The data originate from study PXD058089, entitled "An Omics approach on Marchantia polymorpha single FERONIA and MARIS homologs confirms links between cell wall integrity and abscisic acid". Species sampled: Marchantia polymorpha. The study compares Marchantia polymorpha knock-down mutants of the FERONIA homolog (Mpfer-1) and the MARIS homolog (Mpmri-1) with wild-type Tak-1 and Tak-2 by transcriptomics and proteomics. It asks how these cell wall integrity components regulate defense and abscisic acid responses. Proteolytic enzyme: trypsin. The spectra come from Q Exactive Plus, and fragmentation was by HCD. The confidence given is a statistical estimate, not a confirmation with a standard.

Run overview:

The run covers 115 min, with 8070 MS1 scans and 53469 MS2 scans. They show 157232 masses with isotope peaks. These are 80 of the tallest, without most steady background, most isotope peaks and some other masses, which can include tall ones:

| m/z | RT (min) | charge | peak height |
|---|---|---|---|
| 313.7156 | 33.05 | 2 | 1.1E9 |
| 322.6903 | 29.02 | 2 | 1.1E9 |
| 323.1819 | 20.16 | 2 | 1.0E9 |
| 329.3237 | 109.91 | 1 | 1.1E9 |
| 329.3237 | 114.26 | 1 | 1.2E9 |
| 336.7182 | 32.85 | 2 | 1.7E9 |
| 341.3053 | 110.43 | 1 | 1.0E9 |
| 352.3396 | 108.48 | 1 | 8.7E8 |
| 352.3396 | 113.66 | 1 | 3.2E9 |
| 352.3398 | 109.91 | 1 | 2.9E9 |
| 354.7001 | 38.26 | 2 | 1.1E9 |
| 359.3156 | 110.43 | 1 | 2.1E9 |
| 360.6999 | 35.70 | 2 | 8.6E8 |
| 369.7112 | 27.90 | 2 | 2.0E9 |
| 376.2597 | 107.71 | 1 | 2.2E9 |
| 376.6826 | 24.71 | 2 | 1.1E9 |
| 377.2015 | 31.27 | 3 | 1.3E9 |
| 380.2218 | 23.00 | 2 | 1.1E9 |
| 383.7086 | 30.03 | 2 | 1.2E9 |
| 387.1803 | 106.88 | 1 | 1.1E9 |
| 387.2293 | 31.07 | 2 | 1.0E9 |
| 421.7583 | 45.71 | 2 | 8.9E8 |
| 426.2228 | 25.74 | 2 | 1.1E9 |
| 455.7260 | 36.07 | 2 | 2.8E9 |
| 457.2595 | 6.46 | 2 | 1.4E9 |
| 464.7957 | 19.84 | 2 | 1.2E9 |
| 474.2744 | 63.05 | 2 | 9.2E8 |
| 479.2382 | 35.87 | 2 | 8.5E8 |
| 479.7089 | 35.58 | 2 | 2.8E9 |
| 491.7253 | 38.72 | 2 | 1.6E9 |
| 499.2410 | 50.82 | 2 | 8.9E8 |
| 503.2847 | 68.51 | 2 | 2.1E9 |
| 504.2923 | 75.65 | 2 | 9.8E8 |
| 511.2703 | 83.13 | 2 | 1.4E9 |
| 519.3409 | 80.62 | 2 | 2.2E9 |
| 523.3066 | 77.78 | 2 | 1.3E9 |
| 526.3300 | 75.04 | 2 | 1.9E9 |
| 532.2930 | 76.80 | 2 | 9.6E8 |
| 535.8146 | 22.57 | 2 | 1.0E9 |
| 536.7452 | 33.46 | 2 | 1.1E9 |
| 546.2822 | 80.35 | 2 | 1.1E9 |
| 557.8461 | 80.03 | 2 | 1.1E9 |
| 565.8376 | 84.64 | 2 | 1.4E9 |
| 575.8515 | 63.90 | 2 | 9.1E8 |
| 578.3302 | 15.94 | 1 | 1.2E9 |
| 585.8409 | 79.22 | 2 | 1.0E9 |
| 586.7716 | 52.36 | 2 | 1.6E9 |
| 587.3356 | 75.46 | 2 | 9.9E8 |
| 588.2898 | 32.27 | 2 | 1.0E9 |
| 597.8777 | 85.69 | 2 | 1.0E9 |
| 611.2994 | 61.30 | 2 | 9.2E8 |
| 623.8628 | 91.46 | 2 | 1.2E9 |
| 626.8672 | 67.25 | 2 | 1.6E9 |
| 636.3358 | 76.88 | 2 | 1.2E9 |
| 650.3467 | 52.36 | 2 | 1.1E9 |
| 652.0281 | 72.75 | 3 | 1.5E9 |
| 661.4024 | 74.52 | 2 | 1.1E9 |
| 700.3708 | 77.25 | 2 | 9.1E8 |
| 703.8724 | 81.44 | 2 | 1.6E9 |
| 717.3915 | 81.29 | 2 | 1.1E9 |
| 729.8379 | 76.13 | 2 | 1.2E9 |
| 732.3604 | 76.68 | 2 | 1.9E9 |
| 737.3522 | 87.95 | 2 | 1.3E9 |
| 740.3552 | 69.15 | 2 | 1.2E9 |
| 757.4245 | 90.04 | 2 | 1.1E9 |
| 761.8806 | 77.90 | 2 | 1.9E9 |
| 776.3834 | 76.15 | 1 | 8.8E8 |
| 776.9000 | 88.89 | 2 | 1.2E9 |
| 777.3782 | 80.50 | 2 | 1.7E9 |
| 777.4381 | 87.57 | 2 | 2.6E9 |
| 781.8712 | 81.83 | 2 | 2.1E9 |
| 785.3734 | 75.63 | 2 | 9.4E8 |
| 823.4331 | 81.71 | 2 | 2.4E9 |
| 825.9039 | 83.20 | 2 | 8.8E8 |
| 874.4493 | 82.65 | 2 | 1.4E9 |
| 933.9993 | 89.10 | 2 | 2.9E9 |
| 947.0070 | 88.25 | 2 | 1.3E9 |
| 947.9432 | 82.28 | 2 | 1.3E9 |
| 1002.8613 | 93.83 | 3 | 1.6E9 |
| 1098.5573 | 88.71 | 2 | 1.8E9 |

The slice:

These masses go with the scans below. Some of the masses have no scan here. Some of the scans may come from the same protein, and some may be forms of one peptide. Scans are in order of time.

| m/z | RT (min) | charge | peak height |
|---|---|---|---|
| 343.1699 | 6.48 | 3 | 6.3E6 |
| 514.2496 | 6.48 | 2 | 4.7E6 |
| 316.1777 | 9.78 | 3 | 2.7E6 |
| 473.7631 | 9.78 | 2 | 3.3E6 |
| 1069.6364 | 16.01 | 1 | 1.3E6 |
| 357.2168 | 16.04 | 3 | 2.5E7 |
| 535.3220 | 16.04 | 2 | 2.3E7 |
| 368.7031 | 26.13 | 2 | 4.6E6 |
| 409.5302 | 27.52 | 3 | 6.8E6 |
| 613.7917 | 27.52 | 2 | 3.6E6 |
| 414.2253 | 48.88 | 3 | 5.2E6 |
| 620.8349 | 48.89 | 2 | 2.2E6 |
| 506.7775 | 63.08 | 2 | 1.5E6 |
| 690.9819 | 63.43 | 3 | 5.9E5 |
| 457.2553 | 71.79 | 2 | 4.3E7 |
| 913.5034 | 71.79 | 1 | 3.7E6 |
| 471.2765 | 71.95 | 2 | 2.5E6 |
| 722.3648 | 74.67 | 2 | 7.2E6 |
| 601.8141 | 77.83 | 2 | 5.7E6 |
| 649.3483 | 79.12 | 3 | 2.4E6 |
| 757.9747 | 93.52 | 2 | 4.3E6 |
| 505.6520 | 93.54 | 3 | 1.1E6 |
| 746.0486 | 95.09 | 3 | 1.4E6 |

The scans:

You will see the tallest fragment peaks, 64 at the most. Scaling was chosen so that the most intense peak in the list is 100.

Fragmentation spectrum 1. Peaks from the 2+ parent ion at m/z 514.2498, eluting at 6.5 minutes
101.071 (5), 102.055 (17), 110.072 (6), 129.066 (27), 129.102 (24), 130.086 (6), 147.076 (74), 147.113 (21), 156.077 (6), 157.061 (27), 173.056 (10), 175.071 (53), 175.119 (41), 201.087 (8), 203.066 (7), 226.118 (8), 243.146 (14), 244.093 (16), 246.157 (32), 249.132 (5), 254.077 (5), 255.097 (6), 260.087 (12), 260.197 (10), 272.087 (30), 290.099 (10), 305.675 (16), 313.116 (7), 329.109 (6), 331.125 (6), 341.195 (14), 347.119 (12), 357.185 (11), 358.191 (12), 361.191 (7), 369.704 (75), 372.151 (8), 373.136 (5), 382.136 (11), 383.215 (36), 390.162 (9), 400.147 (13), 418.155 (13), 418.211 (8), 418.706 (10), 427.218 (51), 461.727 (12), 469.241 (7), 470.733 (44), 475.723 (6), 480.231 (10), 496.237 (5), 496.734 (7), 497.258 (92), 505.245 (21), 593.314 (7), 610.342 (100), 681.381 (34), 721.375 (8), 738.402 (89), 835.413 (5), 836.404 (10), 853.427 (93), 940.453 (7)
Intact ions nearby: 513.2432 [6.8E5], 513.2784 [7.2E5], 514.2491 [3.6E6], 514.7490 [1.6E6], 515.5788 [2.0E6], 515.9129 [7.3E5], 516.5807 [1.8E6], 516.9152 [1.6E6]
Fragment matches:
| m/z | ion |
|---|---|
| 101.07 | int. GA-CO |
| 110.07 | imm. H |
| 129.07 | int. GA |
| 147.08 | a2+ |
| 157.06 | b2-H2O+ |
| 173.06 | int. DG |
| 175.07 | b2+ |
| 175.12 | y1+ |
| 203.07 | int. SD |
| 244.09 | int. DGA |
| 246.16 | y2+ |
| 260.09 | int. SDG |
| 272.09 | b3-H2O+ |
| 290.10 | b3+ |
| 305.68 | y5++ |
| 329.11 | b4-H2O+ |
| 331.13 | int. SDGA |
| 341.20 | y6++ |
| 347.12 | b4+ |
| 361.19 | y7-NH3++ |
| 369.70 | y7++ |
| 383.22 | y3+ |
| 390.16 | a5+ |
| 400.15 | b5-H2O+ |
| 418.16 | b5+ |
| 418.21 | y8-H2O++ |
| 418.71 | y8-NH3++ |
| 427.22 | y8++ |
| 461.73 | y9-H2O++ |
| 470.73 | y9++ |
| 480.23 | y4-NH3+ |
| 497.26 | y4+ |
| 505.25 | parent-H2O++ |
| 593.31 | y5-NH3+ |
| 610.34 | y5+ |
| 681.38 | y6+ |
| 721.38 | y7-NH3+ |
| 738.40 | y7+ |
| 835.41 | y8-H2O+ |
| 836.40 | y8-NH3+ |
| 853.43 | y8+ |
| 940.45 | y9+ |
Interpretation: SSDGALNHAR
Confidence: 0.99
Protein: Exocyst subunit Exo70 family protein (Mp_5g19550, A0AAF6BK44)

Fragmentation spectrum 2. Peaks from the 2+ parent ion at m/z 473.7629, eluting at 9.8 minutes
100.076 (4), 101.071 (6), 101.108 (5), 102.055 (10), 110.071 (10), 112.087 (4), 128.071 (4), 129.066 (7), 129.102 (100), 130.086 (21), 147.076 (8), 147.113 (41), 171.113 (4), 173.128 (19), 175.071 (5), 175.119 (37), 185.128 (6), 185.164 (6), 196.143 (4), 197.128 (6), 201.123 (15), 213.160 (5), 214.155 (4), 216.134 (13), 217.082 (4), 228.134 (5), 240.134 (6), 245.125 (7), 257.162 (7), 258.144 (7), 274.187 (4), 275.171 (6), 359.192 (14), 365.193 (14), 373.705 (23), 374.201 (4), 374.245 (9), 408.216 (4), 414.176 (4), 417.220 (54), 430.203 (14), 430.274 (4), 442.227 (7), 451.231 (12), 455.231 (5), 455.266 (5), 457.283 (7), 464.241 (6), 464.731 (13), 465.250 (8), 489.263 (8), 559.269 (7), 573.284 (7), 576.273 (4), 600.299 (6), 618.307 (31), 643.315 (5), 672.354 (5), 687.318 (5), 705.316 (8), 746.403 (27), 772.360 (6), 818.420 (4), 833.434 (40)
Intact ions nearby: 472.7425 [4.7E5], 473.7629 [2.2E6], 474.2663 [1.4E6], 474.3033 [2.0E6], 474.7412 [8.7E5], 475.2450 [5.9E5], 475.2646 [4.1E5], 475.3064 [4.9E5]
Fragment matches:
| m/z | ion |
|---|---|
| 101.07 | imm. Q |
| 101.11 | imm. K |
| 102.06 | imm. E |
| 129.10 | y1-H2O+ |
| 130.09 | y1-NH3+ |
| 147.11 | y1+ |
| 173.13 | a2+ |
| 201.12 | b2+ |
| 216.13 | int. SK |
| 228.13 | int. VQ |
| 257.16 | y2-H2O+ |
| 258.14 | y2-NH3+ |
| 275.17 | y2+ |
| 365.19 | y6-NH3++ |
| 373.71 | y6++ |
| 408.22 | y7-H2O++ |
| 417.22 | y7++ |
| 465.25 | parent-NH3++ |
| 489.26 | y4+ |
| 573.28 | b5+ |
| 600.30 | y5-H2O+ |
| 618.31 | y5+ |
| 672.35 | b6+ |
| 746.40 | y6+ |
| 833.43 | y7+ |
Interpretation: LSKEDVQK
Confidence: 0.99
Protein: Exocyst subunit Exo70 family protein (Mp_5g19550, A0AAF6BK44)

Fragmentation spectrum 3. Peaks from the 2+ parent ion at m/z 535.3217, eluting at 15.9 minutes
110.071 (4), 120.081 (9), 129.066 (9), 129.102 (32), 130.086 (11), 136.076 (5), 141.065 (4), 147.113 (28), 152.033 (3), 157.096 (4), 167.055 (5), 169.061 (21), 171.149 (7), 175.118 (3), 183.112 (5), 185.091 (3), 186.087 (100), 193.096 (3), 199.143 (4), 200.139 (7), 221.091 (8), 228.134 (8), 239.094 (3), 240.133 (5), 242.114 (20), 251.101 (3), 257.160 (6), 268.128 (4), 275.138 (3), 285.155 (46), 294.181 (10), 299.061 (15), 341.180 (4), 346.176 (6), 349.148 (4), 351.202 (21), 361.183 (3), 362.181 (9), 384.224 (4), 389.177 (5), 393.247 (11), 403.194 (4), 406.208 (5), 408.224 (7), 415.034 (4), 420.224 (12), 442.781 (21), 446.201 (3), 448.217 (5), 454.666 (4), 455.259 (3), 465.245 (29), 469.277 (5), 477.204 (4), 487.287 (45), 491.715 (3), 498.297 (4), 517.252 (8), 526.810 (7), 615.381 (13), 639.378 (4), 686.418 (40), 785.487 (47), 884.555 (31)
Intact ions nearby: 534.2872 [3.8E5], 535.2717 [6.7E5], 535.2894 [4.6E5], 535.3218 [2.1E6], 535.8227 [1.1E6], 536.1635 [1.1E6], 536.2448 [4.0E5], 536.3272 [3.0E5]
Fragment matches:
| m/z | ion |
|---|---|
| 129.10 | y1-H2O+ |
| 130.09 | y1-NH3+ |
| 147.11 | y1+ |
| 169.06 | b2-NH3+ |
| 171.15 | int. VV-CO |
| 186.09 | b2+ |
| 199.14 | int. VV |
| 200.14 | int. AK |
| 228.13 | int. QV |
| 242.11 | int. PGS |
| 257.16 | a3+ |
| 268.13 | b3-NH3+ |
| 285.16 | b3+ |
| 341.18 | int. PGSV |
| 384.22 | b4+ |
| 393.25 | y8++ |
| 442.78 | y9++ |
| 455.26 | b5+ |
| 469.28 | y5-H2O+ |
| 487.29 | y5+ |
| 498.30 | y10-NH3++ |
| 526.81 | parent-NH3++ |
| 615.38 | y6+ |
| 686.42 | y7+ |
| 785.49 | y8+ |
| 884.56 | y9+ |
Interpretation: GQVVAKPGSVK
Confidence: 0.99
Protein: Elongation factor Tu (Mp_1g14750, A0AAF6AQ83)

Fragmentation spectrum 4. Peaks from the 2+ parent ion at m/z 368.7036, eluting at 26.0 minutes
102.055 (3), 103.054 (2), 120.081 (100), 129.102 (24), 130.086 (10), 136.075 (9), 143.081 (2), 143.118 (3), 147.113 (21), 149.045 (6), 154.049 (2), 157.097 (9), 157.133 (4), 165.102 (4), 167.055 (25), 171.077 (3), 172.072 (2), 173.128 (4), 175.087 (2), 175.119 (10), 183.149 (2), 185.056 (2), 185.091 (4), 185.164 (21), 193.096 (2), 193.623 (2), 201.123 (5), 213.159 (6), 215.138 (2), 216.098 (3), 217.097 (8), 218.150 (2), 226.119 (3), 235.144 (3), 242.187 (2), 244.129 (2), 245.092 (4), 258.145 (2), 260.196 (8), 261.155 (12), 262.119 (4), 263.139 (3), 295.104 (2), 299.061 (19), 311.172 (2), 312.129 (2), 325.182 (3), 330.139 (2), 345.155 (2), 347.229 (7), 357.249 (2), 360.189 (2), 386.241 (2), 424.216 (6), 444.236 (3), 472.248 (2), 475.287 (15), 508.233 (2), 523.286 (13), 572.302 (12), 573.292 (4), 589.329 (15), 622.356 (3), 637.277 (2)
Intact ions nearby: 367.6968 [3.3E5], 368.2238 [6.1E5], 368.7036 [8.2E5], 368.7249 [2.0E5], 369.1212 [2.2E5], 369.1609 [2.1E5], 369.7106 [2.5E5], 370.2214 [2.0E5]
Fragment matches:
| m/z | ion |
|---|---|
| 120.08 | imm. F |
| 129.10 | y1-H2O+ |
| 130.09 | y1-NH3+ |
| 147.11 | y1+ |
| 172.07 | int. NG |
| 201.12 | y4-NH3++ |
| 216.10 | int. GAS |
| 242.19 | y2-H2O+ |
| 245.09 | b2-NH3+ |
| 260.20 | y2+ |
| 262.12 | b2+ |
| 330.14 | int. NGAS |
| 347.23 | y3+ |
| 360.19 | parent-NH3++ |
| 475.29 | y5+ |
| 572.30 | y6-NH3+ |
| 589.33 | y6+ |
Interpretation: FNGASLK
Confidence: 0.85
Protein: Plastid lipid-associated protein/fibrillin conserved domain-containing protein (AXG93_2471s1070, A0A176W130)

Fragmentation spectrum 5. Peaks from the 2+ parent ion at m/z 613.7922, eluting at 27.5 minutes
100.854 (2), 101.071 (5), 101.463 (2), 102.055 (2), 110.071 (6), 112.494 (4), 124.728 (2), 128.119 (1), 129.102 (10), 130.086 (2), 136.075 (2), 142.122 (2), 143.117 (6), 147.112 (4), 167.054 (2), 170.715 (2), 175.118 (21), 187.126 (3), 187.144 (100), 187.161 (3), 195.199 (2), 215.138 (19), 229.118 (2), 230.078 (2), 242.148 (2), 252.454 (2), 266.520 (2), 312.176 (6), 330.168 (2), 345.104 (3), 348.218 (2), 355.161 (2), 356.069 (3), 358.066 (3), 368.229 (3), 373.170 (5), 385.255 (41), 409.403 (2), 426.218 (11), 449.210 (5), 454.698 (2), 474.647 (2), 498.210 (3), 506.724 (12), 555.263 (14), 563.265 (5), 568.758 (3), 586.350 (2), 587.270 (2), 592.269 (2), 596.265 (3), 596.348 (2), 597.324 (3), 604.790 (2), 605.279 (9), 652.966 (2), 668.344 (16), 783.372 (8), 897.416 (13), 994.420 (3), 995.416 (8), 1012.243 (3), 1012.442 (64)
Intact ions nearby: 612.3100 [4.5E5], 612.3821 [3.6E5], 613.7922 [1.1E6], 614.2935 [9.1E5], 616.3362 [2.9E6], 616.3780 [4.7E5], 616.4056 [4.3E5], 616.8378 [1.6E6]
Fragment matches:
| m/z | ion |
|---|---|
| 102.06 | imm. E |
| 110.07 | imm. H |
| 175.12 | y1+ |
| 187.14 | a2+ |
| 215.14 | b2+ |
| 229.12 | int. ID |
| 230.08 | int. DN |
| 312.18 | y2+ |
| 330.17 | b3+ |
| 345.10 | int. DND |
| 426.22 | y3+ |
| 449.21 | y7++ |
| 498.21 | y8-NH3++ |
| 506.72 | y8++ |
| 555.26 | y4+ |
| 563.27 | y9++ |
| 604.79 | parent-H2O++ |
| 605.28 | parent-NH3++ |
| 668.34 | y5+ |
| 783.37 | y6+ |
| 897.42 | y7+ |
| 994.42 | y8-H2O+ |
| 995.42 | y8-NH3+ |
| 1012.44 | y8+ |
Interpretation: TIDNDLENHR
Confidence: 0.99
Protein: Uncharacterized protein (AXG93_392s1460, A0A176WQA8)

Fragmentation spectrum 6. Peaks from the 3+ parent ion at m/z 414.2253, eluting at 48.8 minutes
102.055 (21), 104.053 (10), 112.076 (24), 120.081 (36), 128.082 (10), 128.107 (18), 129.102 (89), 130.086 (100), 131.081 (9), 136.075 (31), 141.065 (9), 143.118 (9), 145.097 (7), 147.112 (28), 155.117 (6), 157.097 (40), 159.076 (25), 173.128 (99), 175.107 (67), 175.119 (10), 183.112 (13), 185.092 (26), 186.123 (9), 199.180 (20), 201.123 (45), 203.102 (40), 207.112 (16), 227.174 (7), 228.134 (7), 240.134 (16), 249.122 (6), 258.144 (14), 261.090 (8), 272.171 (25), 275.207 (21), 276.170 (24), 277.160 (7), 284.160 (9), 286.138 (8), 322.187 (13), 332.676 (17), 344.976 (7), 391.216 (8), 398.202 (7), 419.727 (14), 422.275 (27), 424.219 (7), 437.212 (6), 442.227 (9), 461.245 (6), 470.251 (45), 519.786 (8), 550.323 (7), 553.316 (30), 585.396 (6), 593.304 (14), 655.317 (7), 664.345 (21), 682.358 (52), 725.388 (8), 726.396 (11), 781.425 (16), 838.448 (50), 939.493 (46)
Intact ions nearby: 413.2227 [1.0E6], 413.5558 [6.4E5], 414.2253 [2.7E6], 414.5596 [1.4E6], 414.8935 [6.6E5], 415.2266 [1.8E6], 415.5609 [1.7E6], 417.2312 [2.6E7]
Fragment matches:
| m/z | ion |
|---|---|
| 102.06 | imm. E |
| 104.05 | imm. M |
| 120.08 | imm. F |
| 129.10 | y1-H2O+ |
| 130.09 | y1-NH3+ |
| 131.08 | int. TG-CO |
| 141.07 | int. TG-H2O |
| 147.11 | y1+ |
| 157.10 | int. GV |
| 159.08 | int. TG |
| 173.13 | int. TV-CO |
| 175.11 | a2+ |
| 183.11 | int. TV-H2O |
| 185.09 | b2-H2O+ |
| 201.12 | int. TV |
| 203.10 | b2+ |
| 240.13 | int. VTG-H2O |
| 258.14 | int. VTG |
| 261.09 | int. EM |
| 275.21 | y2+ |
| 276.17 | int. FK |
| 277.16 | y4++ |
| 284.16 | b3-H2O+ |
| 286.14 | int. GVE |
| 332.68 | y5-H2O++ |
| 391.22 | y6++ |
| 419.73 | y7++ |
| 422.28 | y3+ |
| 442.23 | b5-H2O+ |
| 461.25 | y8-H2O++ |
| 470.25 | y8++ |
| 519.79 | y9++ |
| 553.32 | y4+ |
| 664.35 | y5-H2O+ |
| 682.36 | y5+ |
| 781.43 | y6+ |
| 838.45 | y7+ |
| 939.49 | y8+ |
Interpretation: TTVTGVEMFKK
Confidence: 0.99
Protein: Elongation factor Tu (Mp_1g14750, A0AAF6AQ83)

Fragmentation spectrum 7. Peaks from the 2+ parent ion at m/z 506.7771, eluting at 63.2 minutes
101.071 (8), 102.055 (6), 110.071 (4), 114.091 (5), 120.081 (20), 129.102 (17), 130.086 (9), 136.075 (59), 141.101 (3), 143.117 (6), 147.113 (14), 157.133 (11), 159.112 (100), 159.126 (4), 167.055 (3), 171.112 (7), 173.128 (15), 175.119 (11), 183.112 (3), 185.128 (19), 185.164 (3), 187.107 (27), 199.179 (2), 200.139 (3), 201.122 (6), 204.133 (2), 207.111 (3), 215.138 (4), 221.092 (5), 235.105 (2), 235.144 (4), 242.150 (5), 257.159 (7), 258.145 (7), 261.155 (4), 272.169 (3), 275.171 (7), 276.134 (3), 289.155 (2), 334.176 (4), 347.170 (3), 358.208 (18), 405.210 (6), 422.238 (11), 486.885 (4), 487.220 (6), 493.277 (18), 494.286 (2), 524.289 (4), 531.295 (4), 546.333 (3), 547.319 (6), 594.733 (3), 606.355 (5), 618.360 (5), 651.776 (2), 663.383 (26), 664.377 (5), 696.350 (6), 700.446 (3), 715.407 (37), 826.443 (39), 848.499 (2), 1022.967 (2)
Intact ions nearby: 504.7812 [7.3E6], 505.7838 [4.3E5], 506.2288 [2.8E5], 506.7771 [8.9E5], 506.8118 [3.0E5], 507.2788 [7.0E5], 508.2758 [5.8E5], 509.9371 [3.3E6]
Fragment matches:
| m/z | ion |
|---|---|
| 101.07 | imm. Q |
| 120.08 | imm. F |
| 129.10 | y1-H2O+ |
| 130.09 | y1-NH3+ |
| 136.08 | imm. Y |
| 143.12 | int. GI-CO |
| 147.11 | y1+ |
| 157.13 | int. IA-CO |
| 159.11 | a2+ |
| 171.11 | int. GI |
| 185.13 | int. IA |
| 187.11 | b2+ |
| 221.09 | int. YG |
| 242.15 | int. GIA |
| 257.16 | y2-H2O+ |
| 258.15 | y2-NH3+ |
| 275.17 | y2+ |
| 276.13 | int. FQ |
| 334.18 | int. YGI |
| 347.17 | int. AFQ |
| 405.21 | y3-NH3+ |
| 422.24 | y3+ |
| 493.28 | y4+ |
| 606.36 | y5+ |
| 663.38 | y6+ |
| 826.44 | y7+ |
Interpretation: SVYGIAFQK
Confidence: 0.99
Protein: Pre-mRNA processing factor 4 (PRP4)-like domain-containing protein (AXG93_3233s1000, A0A176WCK7)

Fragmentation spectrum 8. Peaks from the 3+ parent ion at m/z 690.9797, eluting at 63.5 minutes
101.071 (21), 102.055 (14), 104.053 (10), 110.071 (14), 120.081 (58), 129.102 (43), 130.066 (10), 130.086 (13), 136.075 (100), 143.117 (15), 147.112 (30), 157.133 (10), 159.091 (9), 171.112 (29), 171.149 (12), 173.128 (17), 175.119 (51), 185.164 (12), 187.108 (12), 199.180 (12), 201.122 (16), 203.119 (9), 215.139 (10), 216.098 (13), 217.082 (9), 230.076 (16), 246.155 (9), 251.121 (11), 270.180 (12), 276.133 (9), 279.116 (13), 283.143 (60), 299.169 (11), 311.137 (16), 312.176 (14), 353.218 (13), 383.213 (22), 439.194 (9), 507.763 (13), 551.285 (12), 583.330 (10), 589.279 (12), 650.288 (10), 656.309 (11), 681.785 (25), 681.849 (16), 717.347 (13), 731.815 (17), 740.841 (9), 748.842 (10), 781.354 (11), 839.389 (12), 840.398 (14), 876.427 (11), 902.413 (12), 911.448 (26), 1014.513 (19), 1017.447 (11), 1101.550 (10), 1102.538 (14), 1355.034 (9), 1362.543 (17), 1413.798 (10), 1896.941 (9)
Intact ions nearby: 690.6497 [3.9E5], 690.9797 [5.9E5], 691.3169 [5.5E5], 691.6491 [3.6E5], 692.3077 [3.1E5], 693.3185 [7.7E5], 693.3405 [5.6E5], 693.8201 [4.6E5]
Fragment matches:
| m/z | ion |
|---|---|
| 101.07 | imm. Q |
| 102.06 | imm. E |
| 104.05 | imm. M |
| 110.07 | imm. H |
| 120.08 | imm. F |
| 136.08 | imm. Y |
| 175.12 | y1+ |
| 270.18 | int. AVV |
| 283.14 | a2+ |
| 299.17 | int. QAV |
| 311.14 | b2+ |
| 312.18 | y2+ |
| 383.21 | y3+ |
| 439.19 | b3+ |
| 583.33 | y5+ |
| 681.79 | y12++ |
| 902.41 | y8+ |
| 1017.45 | y9+ |
| 1362.54 | y12+ |
Interpretation: YFQAVVSEEDGM(ox)DSIAHR picked at isotope +1
Confidence: 0.99
Protein: Uncharacterized protein (AXG93_392s1460, A0A176WQA8)

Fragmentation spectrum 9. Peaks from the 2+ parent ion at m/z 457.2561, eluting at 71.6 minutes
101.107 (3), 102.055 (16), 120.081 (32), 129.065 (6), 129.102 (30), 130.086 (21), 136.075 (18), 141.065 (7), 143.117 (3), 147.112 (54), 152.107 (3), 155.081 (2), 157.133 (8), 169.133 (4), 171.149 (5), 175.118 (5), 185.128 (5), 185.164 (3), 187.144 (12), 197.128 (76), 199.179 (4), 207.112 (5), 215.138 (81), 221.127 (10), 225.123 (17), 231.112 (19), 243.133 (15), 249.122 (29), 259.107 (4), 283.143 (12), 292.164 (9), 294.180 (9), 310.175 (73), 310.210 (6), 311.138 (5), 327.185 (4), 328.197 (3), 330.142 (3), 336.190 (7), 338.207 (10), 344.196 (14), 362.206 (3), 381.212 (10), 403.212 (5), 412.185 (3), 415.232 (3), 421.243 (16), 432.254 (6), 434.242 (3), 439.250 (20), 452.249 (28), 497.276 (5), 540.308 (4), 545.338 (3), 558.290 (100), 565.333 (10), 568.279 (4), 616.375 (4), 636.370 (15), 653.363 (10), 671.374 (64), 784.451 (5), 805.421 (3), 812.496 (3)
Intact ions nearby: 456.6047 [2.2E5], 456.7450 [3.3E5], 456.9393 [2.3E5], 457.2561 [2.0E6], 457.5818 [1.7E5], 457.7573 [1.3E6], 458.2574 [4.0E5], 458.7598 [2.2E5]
Fragment matches:
| m/z | ion |
|---|---|
| 101.11 | imm. K |
| 102.06 | a1+ |
| 120.08 | imm. F |
| 129.10 | y1-H2O+ |
| 130.09 | y1-NH3+ |
| 136.08 | imm. Y |
| 147.11 | y1+ |
| 215.14 | a2+ |
| 221.13 | int. TF-CO |
| 225.12 | b2-H2O+ |
| 231.11 | int. TF-H2O |
| 243.13 | b2+ |
| 249.12 | int. TF |
| 283.14 | int. FY-CO |
| 292.16 | y2-H2O+ |
| 310.18 | y2+ |
| 311.14 | int. FY |
| 327.19 | y5-H2O++ |
| 336.19 | y5++ |
| 338.21 | b3-H2O+ |
| 344.20 | int. LTF-H2O |
| 362.21 | int. LTF |
| 412.19 | int. TFY |
| 439.25 | b4-H2O+ |
| 558.29 | y4+ |
| 653.36 | y5-H2O+ |
| 671.37 | y5+ |
| 784.45 | y6+ |
Interpretation: ELLTFYK
Confidence: 0.90
Protein: Elongation factor Tu (Mp_1g14750, A0AAF6AQ83)
Likely co-fragmented peptide: VVGTQAPVALGSLR/3 at m/z 456.61, with y1+ 175.12, y4+ 432.25, y5+ 545.34, y6+ 616.38, y8+ 812.50

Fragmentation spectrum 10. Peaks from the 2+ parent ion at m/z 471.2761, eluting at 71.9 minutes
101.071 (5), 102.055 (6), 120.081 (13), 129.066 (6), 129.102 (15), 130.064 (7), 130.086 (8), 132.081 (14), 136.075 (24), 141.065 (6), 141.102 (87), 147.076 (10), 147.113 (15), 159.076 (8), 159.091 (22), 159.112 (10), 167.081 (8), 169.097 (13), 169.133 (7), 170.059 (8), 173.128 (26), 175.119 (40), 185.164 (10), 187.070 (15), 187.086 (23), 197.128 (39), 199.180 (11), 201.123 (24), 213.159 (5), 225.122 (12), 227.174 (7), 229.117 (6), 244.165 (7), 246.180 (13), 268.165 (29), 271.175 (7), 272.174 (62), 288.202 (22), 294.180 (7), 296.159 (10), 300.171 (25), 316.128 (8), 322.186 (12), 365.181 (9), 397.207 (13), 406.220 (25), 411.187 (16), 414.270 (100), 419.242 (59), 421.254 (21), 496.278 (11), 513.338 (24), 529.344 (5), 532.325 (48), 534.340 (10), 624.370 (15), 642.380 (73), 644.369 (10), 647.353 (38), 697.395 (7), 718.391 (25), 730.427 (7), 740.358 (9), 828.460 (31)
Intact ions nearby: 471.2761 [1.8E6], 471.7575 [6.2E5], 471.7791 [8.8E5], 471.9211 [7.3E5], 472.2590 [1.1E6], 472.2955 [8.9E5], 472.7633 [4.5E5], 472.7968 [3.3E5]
Fragment matches:
| m/z | ion |
|---|---|
| 102.06 | imm. E |
| 129.10 | y1-H2O+ |
| 130.09 | y1-NH3+ |
| 147.11 | y1+ |
| 159.09 | imm. W |
| 246.18 | y2+ |
| 268.17 | int. VPA |
| 272.17 | a2+ |
| 300.17 | b2+ |
| 397.21 | int. EVPA |
| 406.22 | y7-NH3++ |
| 414.27 | y4+ |
| 513.34 | y5+ |
| 624.37 | y6-H2O+ |
| 642.38 | y6+ |
| 828.46 | y7+ |
Interpretation: LWEVPAVK
Confidence: 0.99
Protein: Pre-mRNA processing factor 4 (PRP4)-like domain-containing protein (AXG93_3233s1000, A0A176WCK7)

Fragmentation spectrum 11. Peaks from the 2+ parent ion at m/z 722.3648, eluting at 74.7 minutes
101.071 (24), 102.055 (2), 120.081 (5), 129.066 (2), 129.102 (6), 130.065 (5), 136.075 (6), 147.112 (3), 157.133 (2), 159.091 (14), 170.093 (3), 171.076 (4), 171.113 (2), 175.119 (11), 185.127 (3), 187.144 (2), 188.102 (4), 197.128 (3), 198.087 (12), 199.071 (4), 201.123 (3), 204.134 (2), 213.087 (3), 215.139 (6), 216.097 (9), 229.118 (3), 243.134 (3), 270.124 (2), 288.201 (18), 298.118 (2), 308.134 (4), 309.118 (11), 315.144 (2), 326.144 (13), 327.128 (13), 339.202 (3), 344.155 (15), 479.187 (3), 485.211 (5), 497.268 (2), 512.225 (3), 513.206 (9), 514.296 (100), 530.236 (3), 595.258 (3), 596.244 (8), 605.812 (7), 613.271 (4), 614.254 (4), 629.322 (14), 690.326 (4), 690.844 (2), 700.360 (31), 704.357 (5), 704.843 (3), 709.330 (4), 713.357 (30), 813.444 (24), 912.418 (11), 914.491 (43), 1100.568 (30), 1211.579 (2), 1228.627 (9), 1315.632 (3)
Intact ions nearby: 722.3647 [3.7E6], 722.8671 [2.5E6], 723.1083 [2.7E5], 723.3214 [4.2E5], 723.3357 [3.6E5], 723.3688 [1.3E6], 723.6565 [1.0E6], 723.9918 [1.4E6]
Fragment matches:
| m/z | ion |
|---|---|
| 101.07 | a1+ |
| 102.06 | imm. E |
| 157.13 | int. IA-CO |
| 159.09 | imm. W |
| 175.12 | y1+ |
| 185.13 | int. IA |
| 187.14 | int. TI-CO |
| 188.10 | a2+ |
| 197.13 | int. TI-H2O |
| 198.09 | b2-H2O+ |
| 199.07 | b2-NH3+ |
| 213.09 | int. DP |
| 215.14 | int. TI |
| 216.10 | b2+ |
| 243.13 | int. EL |
| 288.20 | y2+ |
| 315.14 | int. QW |
| 326.14 | b3-H2O+ |
| 327.13 | b3-NH3+ |
| 344.16 | b3+ |
| 497.27 | y4-NH3+ |
| 512.23 | b4-H2O+ |
| 513.21 | b4-NH3+ |
| 514.30 | y4+ |
| 530.24 | b4+ |
| 605.81 | y10-H2O++ |
| 613.27 | b5-H2O+ |
| 614.25 | b5-NH3+ |
| 629.32 | y5+ |
| 700.36 | y6+ |
| 713.36 | parent-H2O++ |
| 813.44 | y7+ |
| 912.42 | b8-H2O+ |
| 914.49 | y8+ |
| 1100.57 | y9+ |
| 1228.63 | y10+ |
Interpretation: QSQWTIADPELR
Confidence: 0.99
Protein: Exocyst subunit Exo70 family protein (Mp_5g19550, A0AAF6BK44)

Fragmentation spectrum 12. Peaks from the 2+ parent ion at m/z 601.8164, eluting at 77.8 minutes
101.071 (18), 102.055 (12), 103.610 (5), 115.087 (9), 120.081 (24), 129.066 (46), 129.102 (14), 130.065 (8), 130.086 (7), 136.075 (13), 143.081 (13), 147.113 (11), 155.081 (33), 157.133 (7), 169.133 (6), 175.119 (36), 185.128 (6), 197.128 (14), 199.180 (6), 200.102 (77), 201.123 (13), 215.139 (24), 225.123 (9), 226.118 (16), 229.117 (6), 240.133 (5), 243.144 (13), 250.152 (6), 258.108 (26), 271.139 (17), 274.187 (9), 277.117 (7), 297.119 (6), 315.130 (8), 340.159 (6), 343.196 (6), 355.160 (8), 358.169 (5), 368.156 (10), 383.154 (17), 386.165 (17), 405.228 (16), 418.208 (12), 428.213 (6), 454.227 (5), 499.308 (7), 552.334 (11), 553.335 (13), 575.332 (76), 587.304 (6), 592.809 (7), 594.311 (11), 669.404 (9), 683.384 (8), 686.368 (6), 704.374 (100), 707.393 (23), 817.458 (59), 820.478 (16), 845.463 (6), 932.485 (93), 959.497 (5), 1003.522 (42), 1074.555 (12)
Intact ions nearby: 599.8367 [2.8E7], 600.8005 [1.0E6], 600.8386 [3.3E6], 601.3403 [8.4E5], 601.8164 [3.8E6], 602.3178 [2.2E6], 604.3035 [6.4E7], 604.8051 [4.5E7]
Fragment matches:
| m/z | ion |
|---|---|
| 101.07 | a2+ |
| 102.06 | imm. E |
| 115.09 | int. AA-CO |
| 129.07 | b2+ |
| 143.08 | int. AA |
| 175.12 | y1+ |
| 200.10 | b3+ |
| 201.12 | int. DI-CO |
| 229.12 | int. DI |
| 243.14 | a4+ |
| 258.11 | int. AAD |
| 271.14 | b4+ |
| 274.19 | y2+ |
| 358.17 | a5+ |
| 368.16 | b5-H2O+ |
| 386.17 | b5+ |
| 405.23 | y3+ |
| 575.33 | y5+ |
| 592.81 | parent-H2O++ |
| 686.37 | y6-H2O+ |
| 704.37 | y6+ |
| 817.46 | y7+ |
| 932.49 | y8+ |
| 1003.52 | y9+ |
| 1074.56 | y10+ |
Interpretation: GAAADIEGLMVR
Confidence: 0.99
Protein: Exocyst subunit Exo70 family protein (Mp_5g19550, A0AAF6BK44)

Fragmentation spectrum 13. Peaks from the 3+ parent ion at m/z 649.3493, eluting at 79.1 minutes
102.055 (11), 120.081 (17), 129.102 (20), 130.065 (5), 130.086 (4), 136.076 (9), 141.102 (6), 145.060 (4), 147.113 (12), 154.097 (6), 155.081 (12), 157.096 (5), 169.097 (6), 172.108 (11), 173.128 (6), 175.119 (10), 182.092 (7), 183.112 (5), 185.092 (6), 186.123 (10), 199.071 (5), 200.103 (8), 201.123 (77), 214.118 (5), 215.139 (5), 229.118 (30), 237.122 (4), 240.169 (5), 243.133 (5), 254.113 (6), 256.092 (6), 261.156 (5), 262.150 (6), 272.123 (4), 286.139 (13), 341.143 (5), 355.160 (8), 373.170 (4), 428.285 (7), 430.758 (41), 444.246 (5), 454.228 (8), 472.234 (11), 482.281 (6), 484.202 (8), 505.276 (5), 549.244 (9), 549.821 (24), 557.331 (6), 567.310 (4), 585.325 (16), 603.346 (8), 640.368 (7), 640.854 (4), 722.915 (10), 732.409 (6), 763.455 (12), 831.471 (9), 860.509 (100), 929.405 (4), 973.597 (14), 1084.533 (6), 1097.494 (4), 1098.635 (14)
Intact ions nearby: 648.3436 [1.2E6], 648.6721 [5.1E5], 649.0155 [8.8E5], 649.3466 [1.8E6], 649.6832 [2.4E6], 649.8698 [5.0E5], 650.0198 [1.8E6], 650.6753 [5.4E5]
Fragment matches:
| m/z | ion |
|---|---|
| 102.06 | imm. E |
| 141.10 | int. PA-CO |
| 145.06 | int. GS |
| 157.10 | int. PS-CO |
| 169.10 | int. PA |
| 175.12 | y1+ |
| 185.09 | int. PS |
| 201.12 | a2+ |
| 229.12 | b2+ |
| 254.11 | int. PSS-H2O |
| 272.12 | int. PSS |
| 286.14 | b3+ |
| 355.16 | b4-H2O+ |
| 373.17 | b4+ |
| 430.76 | y8++ |
| 484.20 | b5-H2O+ |
| 585.33 | int. PSSSLL |
| 722.92 | y14++ |
| 763.46 | y7+ |
| 860.51 | y8+ |
| 973.60 | y9+ |
Interpretation: DLGSEPSSSLLPPAHLVAR
Confidence: 0.90
Protein: RRM domain-containing protein (AXG93_855s1020, A0A176VXT8)

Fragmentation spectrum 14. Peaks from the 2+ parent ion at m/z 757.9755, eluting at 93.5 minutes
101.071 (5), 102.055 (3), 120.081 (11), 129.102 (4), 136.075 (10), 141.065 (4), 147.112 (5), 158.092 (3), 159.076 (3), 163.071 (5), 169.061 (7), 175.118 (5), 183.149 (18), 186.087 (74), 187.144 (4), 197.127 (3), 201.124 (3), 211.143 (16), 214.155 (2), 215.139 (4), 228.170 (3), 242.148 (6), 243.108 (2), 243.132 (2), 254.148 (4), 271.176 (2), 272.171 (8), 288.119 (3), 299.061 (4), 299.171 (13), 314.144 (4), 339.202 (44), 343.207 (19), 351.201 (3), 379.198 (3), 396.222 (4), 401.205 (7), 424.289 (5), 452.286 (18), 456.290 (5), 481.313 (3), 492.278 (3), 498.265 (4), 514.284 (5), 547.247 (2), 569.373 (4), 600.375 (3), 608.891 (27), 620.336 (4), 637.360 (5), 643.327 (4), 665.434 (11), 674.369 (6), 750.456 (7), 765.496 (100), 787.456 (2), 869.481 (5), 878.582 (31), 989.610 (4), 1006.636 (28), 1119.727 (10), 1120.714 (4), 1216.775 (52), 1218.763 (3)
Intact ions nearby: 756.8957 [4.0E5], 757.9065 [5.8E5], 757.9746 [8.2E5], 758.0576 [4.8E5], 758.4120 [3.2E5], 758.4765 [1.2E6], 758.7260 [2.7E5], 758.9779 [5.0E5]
Fragment matches:
| m/z | ion |
|---|---|
| 101.07 | imm. Q |
| 158.09 | a2+ |
| 169.06 | b2-NH3+ |
| 175.12 | y1+ |
| 183.15 | int. LP-CO |
| 186.09 | b2+ |
| 197.13 | int. PV |
| 211.14 | int. LP |
| 214.16 | int. LQ-CO |
| 242.15 | int. LQ |
| 271.18 | a3+ |
| 272.17 | y2+ |
| 299.17 | b3+ |
| 339.20 | int. PLQ |
| 343.21 | y3+ |
| 379.20 | b4-NH3+ |
| 396.22 | b4+ |
| 452.29 | int. LPLQ |
| 456.29 | y4+ |
| 492.28 | b5-NH3+ |
| 569.37 | y5+ |
| 600.38 | y11-NH3++ |
| 608.89 | y11++ |
| 620.34 | b6-NH3+ |
| 637.36 | b6+ |
| 665.43 | y12++ |
| 750.46 | b7+ |
| 765.50 | y7+ |
| 878.58 | y8+ |
| 989.61 | y9-NH3+ |
| 1006.64 | y9+ |
| 1119.73 | y10+ |
| 1216.78 | y11+ |
Interpretation: ANLPLQLPVLIAPR
Confidence: 0.99
Protein: Exocyst subunit Exo70 family protein (Mp_5g19550, A0AAF6BK44)

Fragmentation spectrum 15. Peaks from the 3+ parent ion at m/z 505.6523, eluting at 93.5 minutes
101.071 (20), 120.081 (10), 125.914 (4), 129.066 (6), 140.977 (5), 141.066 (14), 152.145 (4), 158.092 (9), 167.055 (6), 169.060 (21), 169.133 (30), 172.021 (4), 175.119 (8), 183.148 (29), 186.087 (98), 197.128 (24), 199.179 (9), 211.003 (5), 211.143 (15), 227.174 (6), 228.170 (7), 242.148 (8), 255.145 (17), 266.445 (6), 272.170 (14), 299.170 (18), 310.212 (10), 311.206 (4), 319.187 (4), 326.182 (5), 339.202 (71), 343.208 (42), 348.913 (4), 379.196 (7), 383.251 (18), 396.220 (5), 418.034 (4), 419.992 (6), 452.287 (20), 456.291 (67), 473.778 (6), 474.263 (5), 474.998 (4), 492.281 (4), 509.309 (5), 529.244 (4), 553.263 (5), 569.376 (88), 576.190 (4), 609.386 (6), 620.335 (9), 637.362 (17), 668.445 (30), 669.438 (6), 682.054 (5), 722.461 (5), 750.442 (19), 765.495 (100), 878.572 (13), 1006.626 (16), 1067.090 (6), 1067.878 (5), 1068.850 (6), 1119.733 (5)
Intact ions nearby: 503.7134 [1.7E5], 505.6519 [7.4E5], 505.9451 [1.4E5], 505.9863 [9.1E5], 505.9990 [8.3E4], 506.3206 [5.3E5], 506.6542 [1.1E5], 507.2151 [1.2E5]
Same neutral mass as scan 14, at another charge and at about the same time. Recurring here: that scan's y2+, y3+, y4+, y5+, y7+, y8+, y9+ and y10+.
Fragment matches:
| m/z | ion |
|---|---|
| 101.07 | imm. Q |
| 158.09 | a2+ |
| 169.06 | b2-NH3+ |
| 169.13 | int. PV-CO |
| 175.12 | y1+ |
| 183.15 | int. LP-CO |
| 186.09 | b2+ |
| 197.13 | int. PV |
| 199.18 | int. LI-CO |
| 211.14 | int. LP |
| 227.17 | int. LI |
| 242.15 | int. LQ |
| 255.15 | y2-NH3+ |
| 272.17 | y2+ |
| 299.17 | b3+ |
| 310.21 | int. LPV |
| 326.18 | y3-NH3+ |
| 339.20 | int. PLQ |
| 343.21 | y3+ |
| 379.20 | b4-NH3+ |
| 383.25 | y7++ |
| 396.22 | b4+ |
| 452.29 | int. LPLQ |
| 456.29 | y4+ |
| 492.28 | b5-NH3+ |
| 509.31 | b5+ |
| 569.38 | y5+ |
| 620.34 | b6-NH3+ |
| 637.36 | b6+ |
| 668.45 | y6+ |
| 722.46 | y13++ |
| 750.44 | b7+ |
| 765.50 | y7+ |
| 878.57 | y8+ |
| 1006.63 | y9+ |
| 1119.73 | y10+ |
Interpretation: ANLPLQLPVLIAPR
Confidence: 0.99
Protein: Exocyst subunit Exo70 family protein (Mp_5g19550, A0AAF6BK44)

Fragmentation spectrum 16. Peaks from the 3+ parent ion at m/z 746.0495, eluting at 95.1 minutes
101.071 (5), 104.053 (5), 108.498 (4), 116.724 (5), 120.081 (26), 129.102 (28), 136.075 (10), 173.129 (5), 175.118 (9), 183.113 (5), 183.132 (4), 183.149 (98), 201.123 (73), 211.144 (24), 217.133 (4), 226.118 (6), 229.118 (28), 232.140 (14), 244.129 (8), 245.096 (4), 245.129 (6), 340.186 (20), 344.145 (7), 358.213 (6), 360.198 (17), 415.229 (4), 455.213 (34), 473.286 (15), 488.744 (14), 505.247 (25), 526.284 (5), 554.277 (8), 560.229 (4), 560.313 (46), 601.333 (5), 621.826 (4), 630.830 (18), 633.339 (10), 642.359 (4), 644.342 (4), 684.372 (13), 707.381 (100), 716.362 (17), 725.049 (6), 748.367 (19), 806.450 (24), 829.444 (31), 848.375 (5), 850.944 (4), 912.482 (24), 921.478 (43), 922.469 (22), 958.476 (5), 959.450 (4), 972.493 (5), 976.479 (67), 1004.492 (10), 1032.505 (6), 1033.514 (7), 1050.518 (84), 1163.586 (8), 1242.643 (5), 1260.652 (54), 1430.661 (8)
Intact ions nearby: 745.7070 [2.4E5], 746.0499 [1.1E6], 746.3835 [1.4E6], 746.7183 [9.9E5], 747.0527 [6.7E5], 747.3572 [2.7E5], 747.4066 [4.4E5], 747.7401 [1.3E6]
Fragment matches:
| m/z | ion |
|---|---|
| 101.07 | imm. Q |
| 104.05 | imm. M |
| 120.08 | imm. F |
| 175.12 | y1+ |
| 183.15 | int. PI-CO |
| 201.12 | a2+ |
| 211.14 | int. PI |
| 217.13 | int. PF-CO |
| 229.12 | b2+ |
| 232.14 | y2+ |
| 244.13 | int. DK |
| 245.10 | int. M(ox)P |
| 245.13 | int. PF |
| 340.19 | int. PIE |
| 344.15 | b3+ |
| 358.21 | int. PFL |
| 360.20 | y3+ |
| 415.23 | b7++ |
| 455.21 | b4-NH3+ |
| 473.29 | y4+ |
| 488.74 | b8++ |
| 505.25 | int. PFLM(ox) |
| 554.28 | int. PIEDV |
| 560.31 | y5+ |
| 621.83 | y11-H2O++ |
| 630.83 | y11++ |
| 707.38 | y6+ |
| 716.36 | b6+ |
| 806.45 | y7+ |
| 829.44 | b7+ |
| 912.48 | b8-CH4SO+ |
| 921.48 | y8+ |
| 958.48 | b8-H2O+ |
| 959.45 | b8-NH3+ |
| 976.48 | b8+ |
| 1032.51 | y9-H2O+ |
| 1033.51 | y9-H2O+ iso1 |
| 1050.52 | y9+ |
| 1242.64 | y11-H2O+ |
| 1260.65 | y11+ |
Interpretation: DLDKPFLM(ox)PIEDVFSIQGR
Confidence: 0.99
Protein: Elongation factor Tu (Mp_1g14750, A0AAF6AQ83)

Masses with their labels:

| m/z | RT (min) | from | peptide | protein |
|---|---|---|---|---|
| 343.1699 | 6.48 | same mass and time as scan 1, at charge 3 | SSDGALNHAR | Exocyst subunit Exo70 family protein (A0AAF6BK44) |
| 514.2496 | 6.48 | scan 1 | SSDGALNHAR | Exocyst subunit Exo70 family protein (A0AAF6BK44) |
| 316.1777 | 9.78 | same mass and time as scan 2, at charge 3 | LSKEDVQK | Exocyst subunit Exo70 family protein (A0AAF6BK44) |
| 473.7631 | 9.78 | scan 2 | LSKEDVQK | Exocyst subunit Exo70 family protein (A0AAF6BK44) |
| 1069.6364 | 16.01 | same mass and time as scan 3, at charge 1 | GQVVAKPGSVK | Elongation factor Tu (A0AAF6AQ83) |
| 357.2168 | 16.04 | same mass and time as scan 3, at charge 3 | GQVVAKPGSVK | Elongation factor Tu (A0AAF6AQ83) |
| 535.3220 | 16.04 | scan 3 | GQVVAKPGSVK | Elongation factor Tu (A0AAF6AQ83) |
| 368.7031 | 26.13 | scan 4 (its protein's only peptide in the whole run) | FNGASLK | Plastid lipid-associated protein/fibrillin conserved domain-containing protein (A0A176W130) (rests on one peptide) |
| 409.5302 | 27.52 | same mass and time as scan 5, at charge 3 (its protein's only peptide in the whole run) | TIDNDLENHR | Uncharacterized protein (A0A176WQA8) (rests on one peptide) |
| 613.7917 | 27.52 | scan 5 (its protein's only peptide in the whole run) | TIDNDLENHR | Uncharacterized protein (A0A176WQA8) (rests on one peptide) |
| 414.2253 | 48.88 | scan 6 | TTVTGVEMFKK | Elongation factor Tu (A0AAF6AQ83) |
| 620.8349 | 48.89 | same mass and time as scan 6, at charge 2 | TTVTGVEMFKK | Elongation factor Tu (A0AAF6AQ83) |
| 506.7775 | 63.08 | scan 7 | SVYGIAFQK | Pre-mRNA processing factor 4 (PRP4)-like domain-containing protein (A0A176WCK7) |
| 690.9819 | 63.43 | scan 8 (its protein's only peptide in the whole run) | YFQAVVSEEDGM(ox)DSIAHR picked at isotope +1 | Uncharacterized protein (A0A176WQA8) (rests on one peptide) |
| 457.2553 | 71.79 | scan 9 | ELLTFYK | Elongation factor Tu (A0AAF6AQ83) |
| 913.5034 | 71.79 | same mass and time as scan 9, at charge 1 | ELLTFYK | Elongation factor Tu (A0AAF6AQ83) |
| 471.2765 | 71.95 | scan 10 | LWEVPAVK | Pre-mRNA processing factor 4 (PRP4)-like domain-containing protein (A0A176WCK7) |
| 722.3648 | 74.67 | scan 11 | QSQWTIADPELR | Exocyst subunit Exo70 family protein (A0AAF6BK44) |
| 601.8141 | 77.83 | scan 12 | GAAADIEGLMVR | Exocyst subunit Exo70 family protein (A0AAF6BK44) |
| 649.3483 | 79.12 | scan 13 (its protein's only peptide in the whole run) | DLGSEPSSSLLPPAHLVAR | RRM domain-containing protein (A0A176VXT8) (rests on one peptide) |
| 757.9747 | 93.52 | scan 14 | ANLPLQLPVLIAPR | Exocyst subunit Exo70 family protein (A0AAF6BK44) |
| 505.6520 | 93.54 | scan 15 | ANLPLQLPVLIAPR | Exocyst subunit Exo70 family protein (A0AAF6BK44) |
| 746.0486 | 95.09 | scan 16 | DLDKPFLM(ox)PIEDVFSIQGR | Elongation factor Tu (A0AAF6AQ83) |

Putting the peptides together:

- Scans 1, 2, 11, 12, 14 and 15: 5 peptides of Exocyst subunit Exo70 family protein (Mp_5g19550, A0AAF6BK44). These scans cover residues 2-13, 123-132, 199-212, 257-264 and 577-588 of its 649 residues.
- Scans 3, 6, 9 and 16: 4 peptides of Elongation factor Tu (Mp_1g14750, A0AAF6AQ83). These scans cover residues 213-219, 265-283, 315-325 and 351-361 of its 455 residues.
- Scans 5 and 8: 2 peptides of Uncharacterized protein (AXG93_392s1460, A0A176WQA8). These scans cover residues 184-193 and 279-296 of its 395 residues.
- Scans 7 and 10: 2 peptides of Pre-mRNA processing factor 4 (PRP4)-like domain-containing protein (AXG93_3233s1000, A0A176WCK7). These scans cover residues 317-324 and 426-434 of its 583 residues.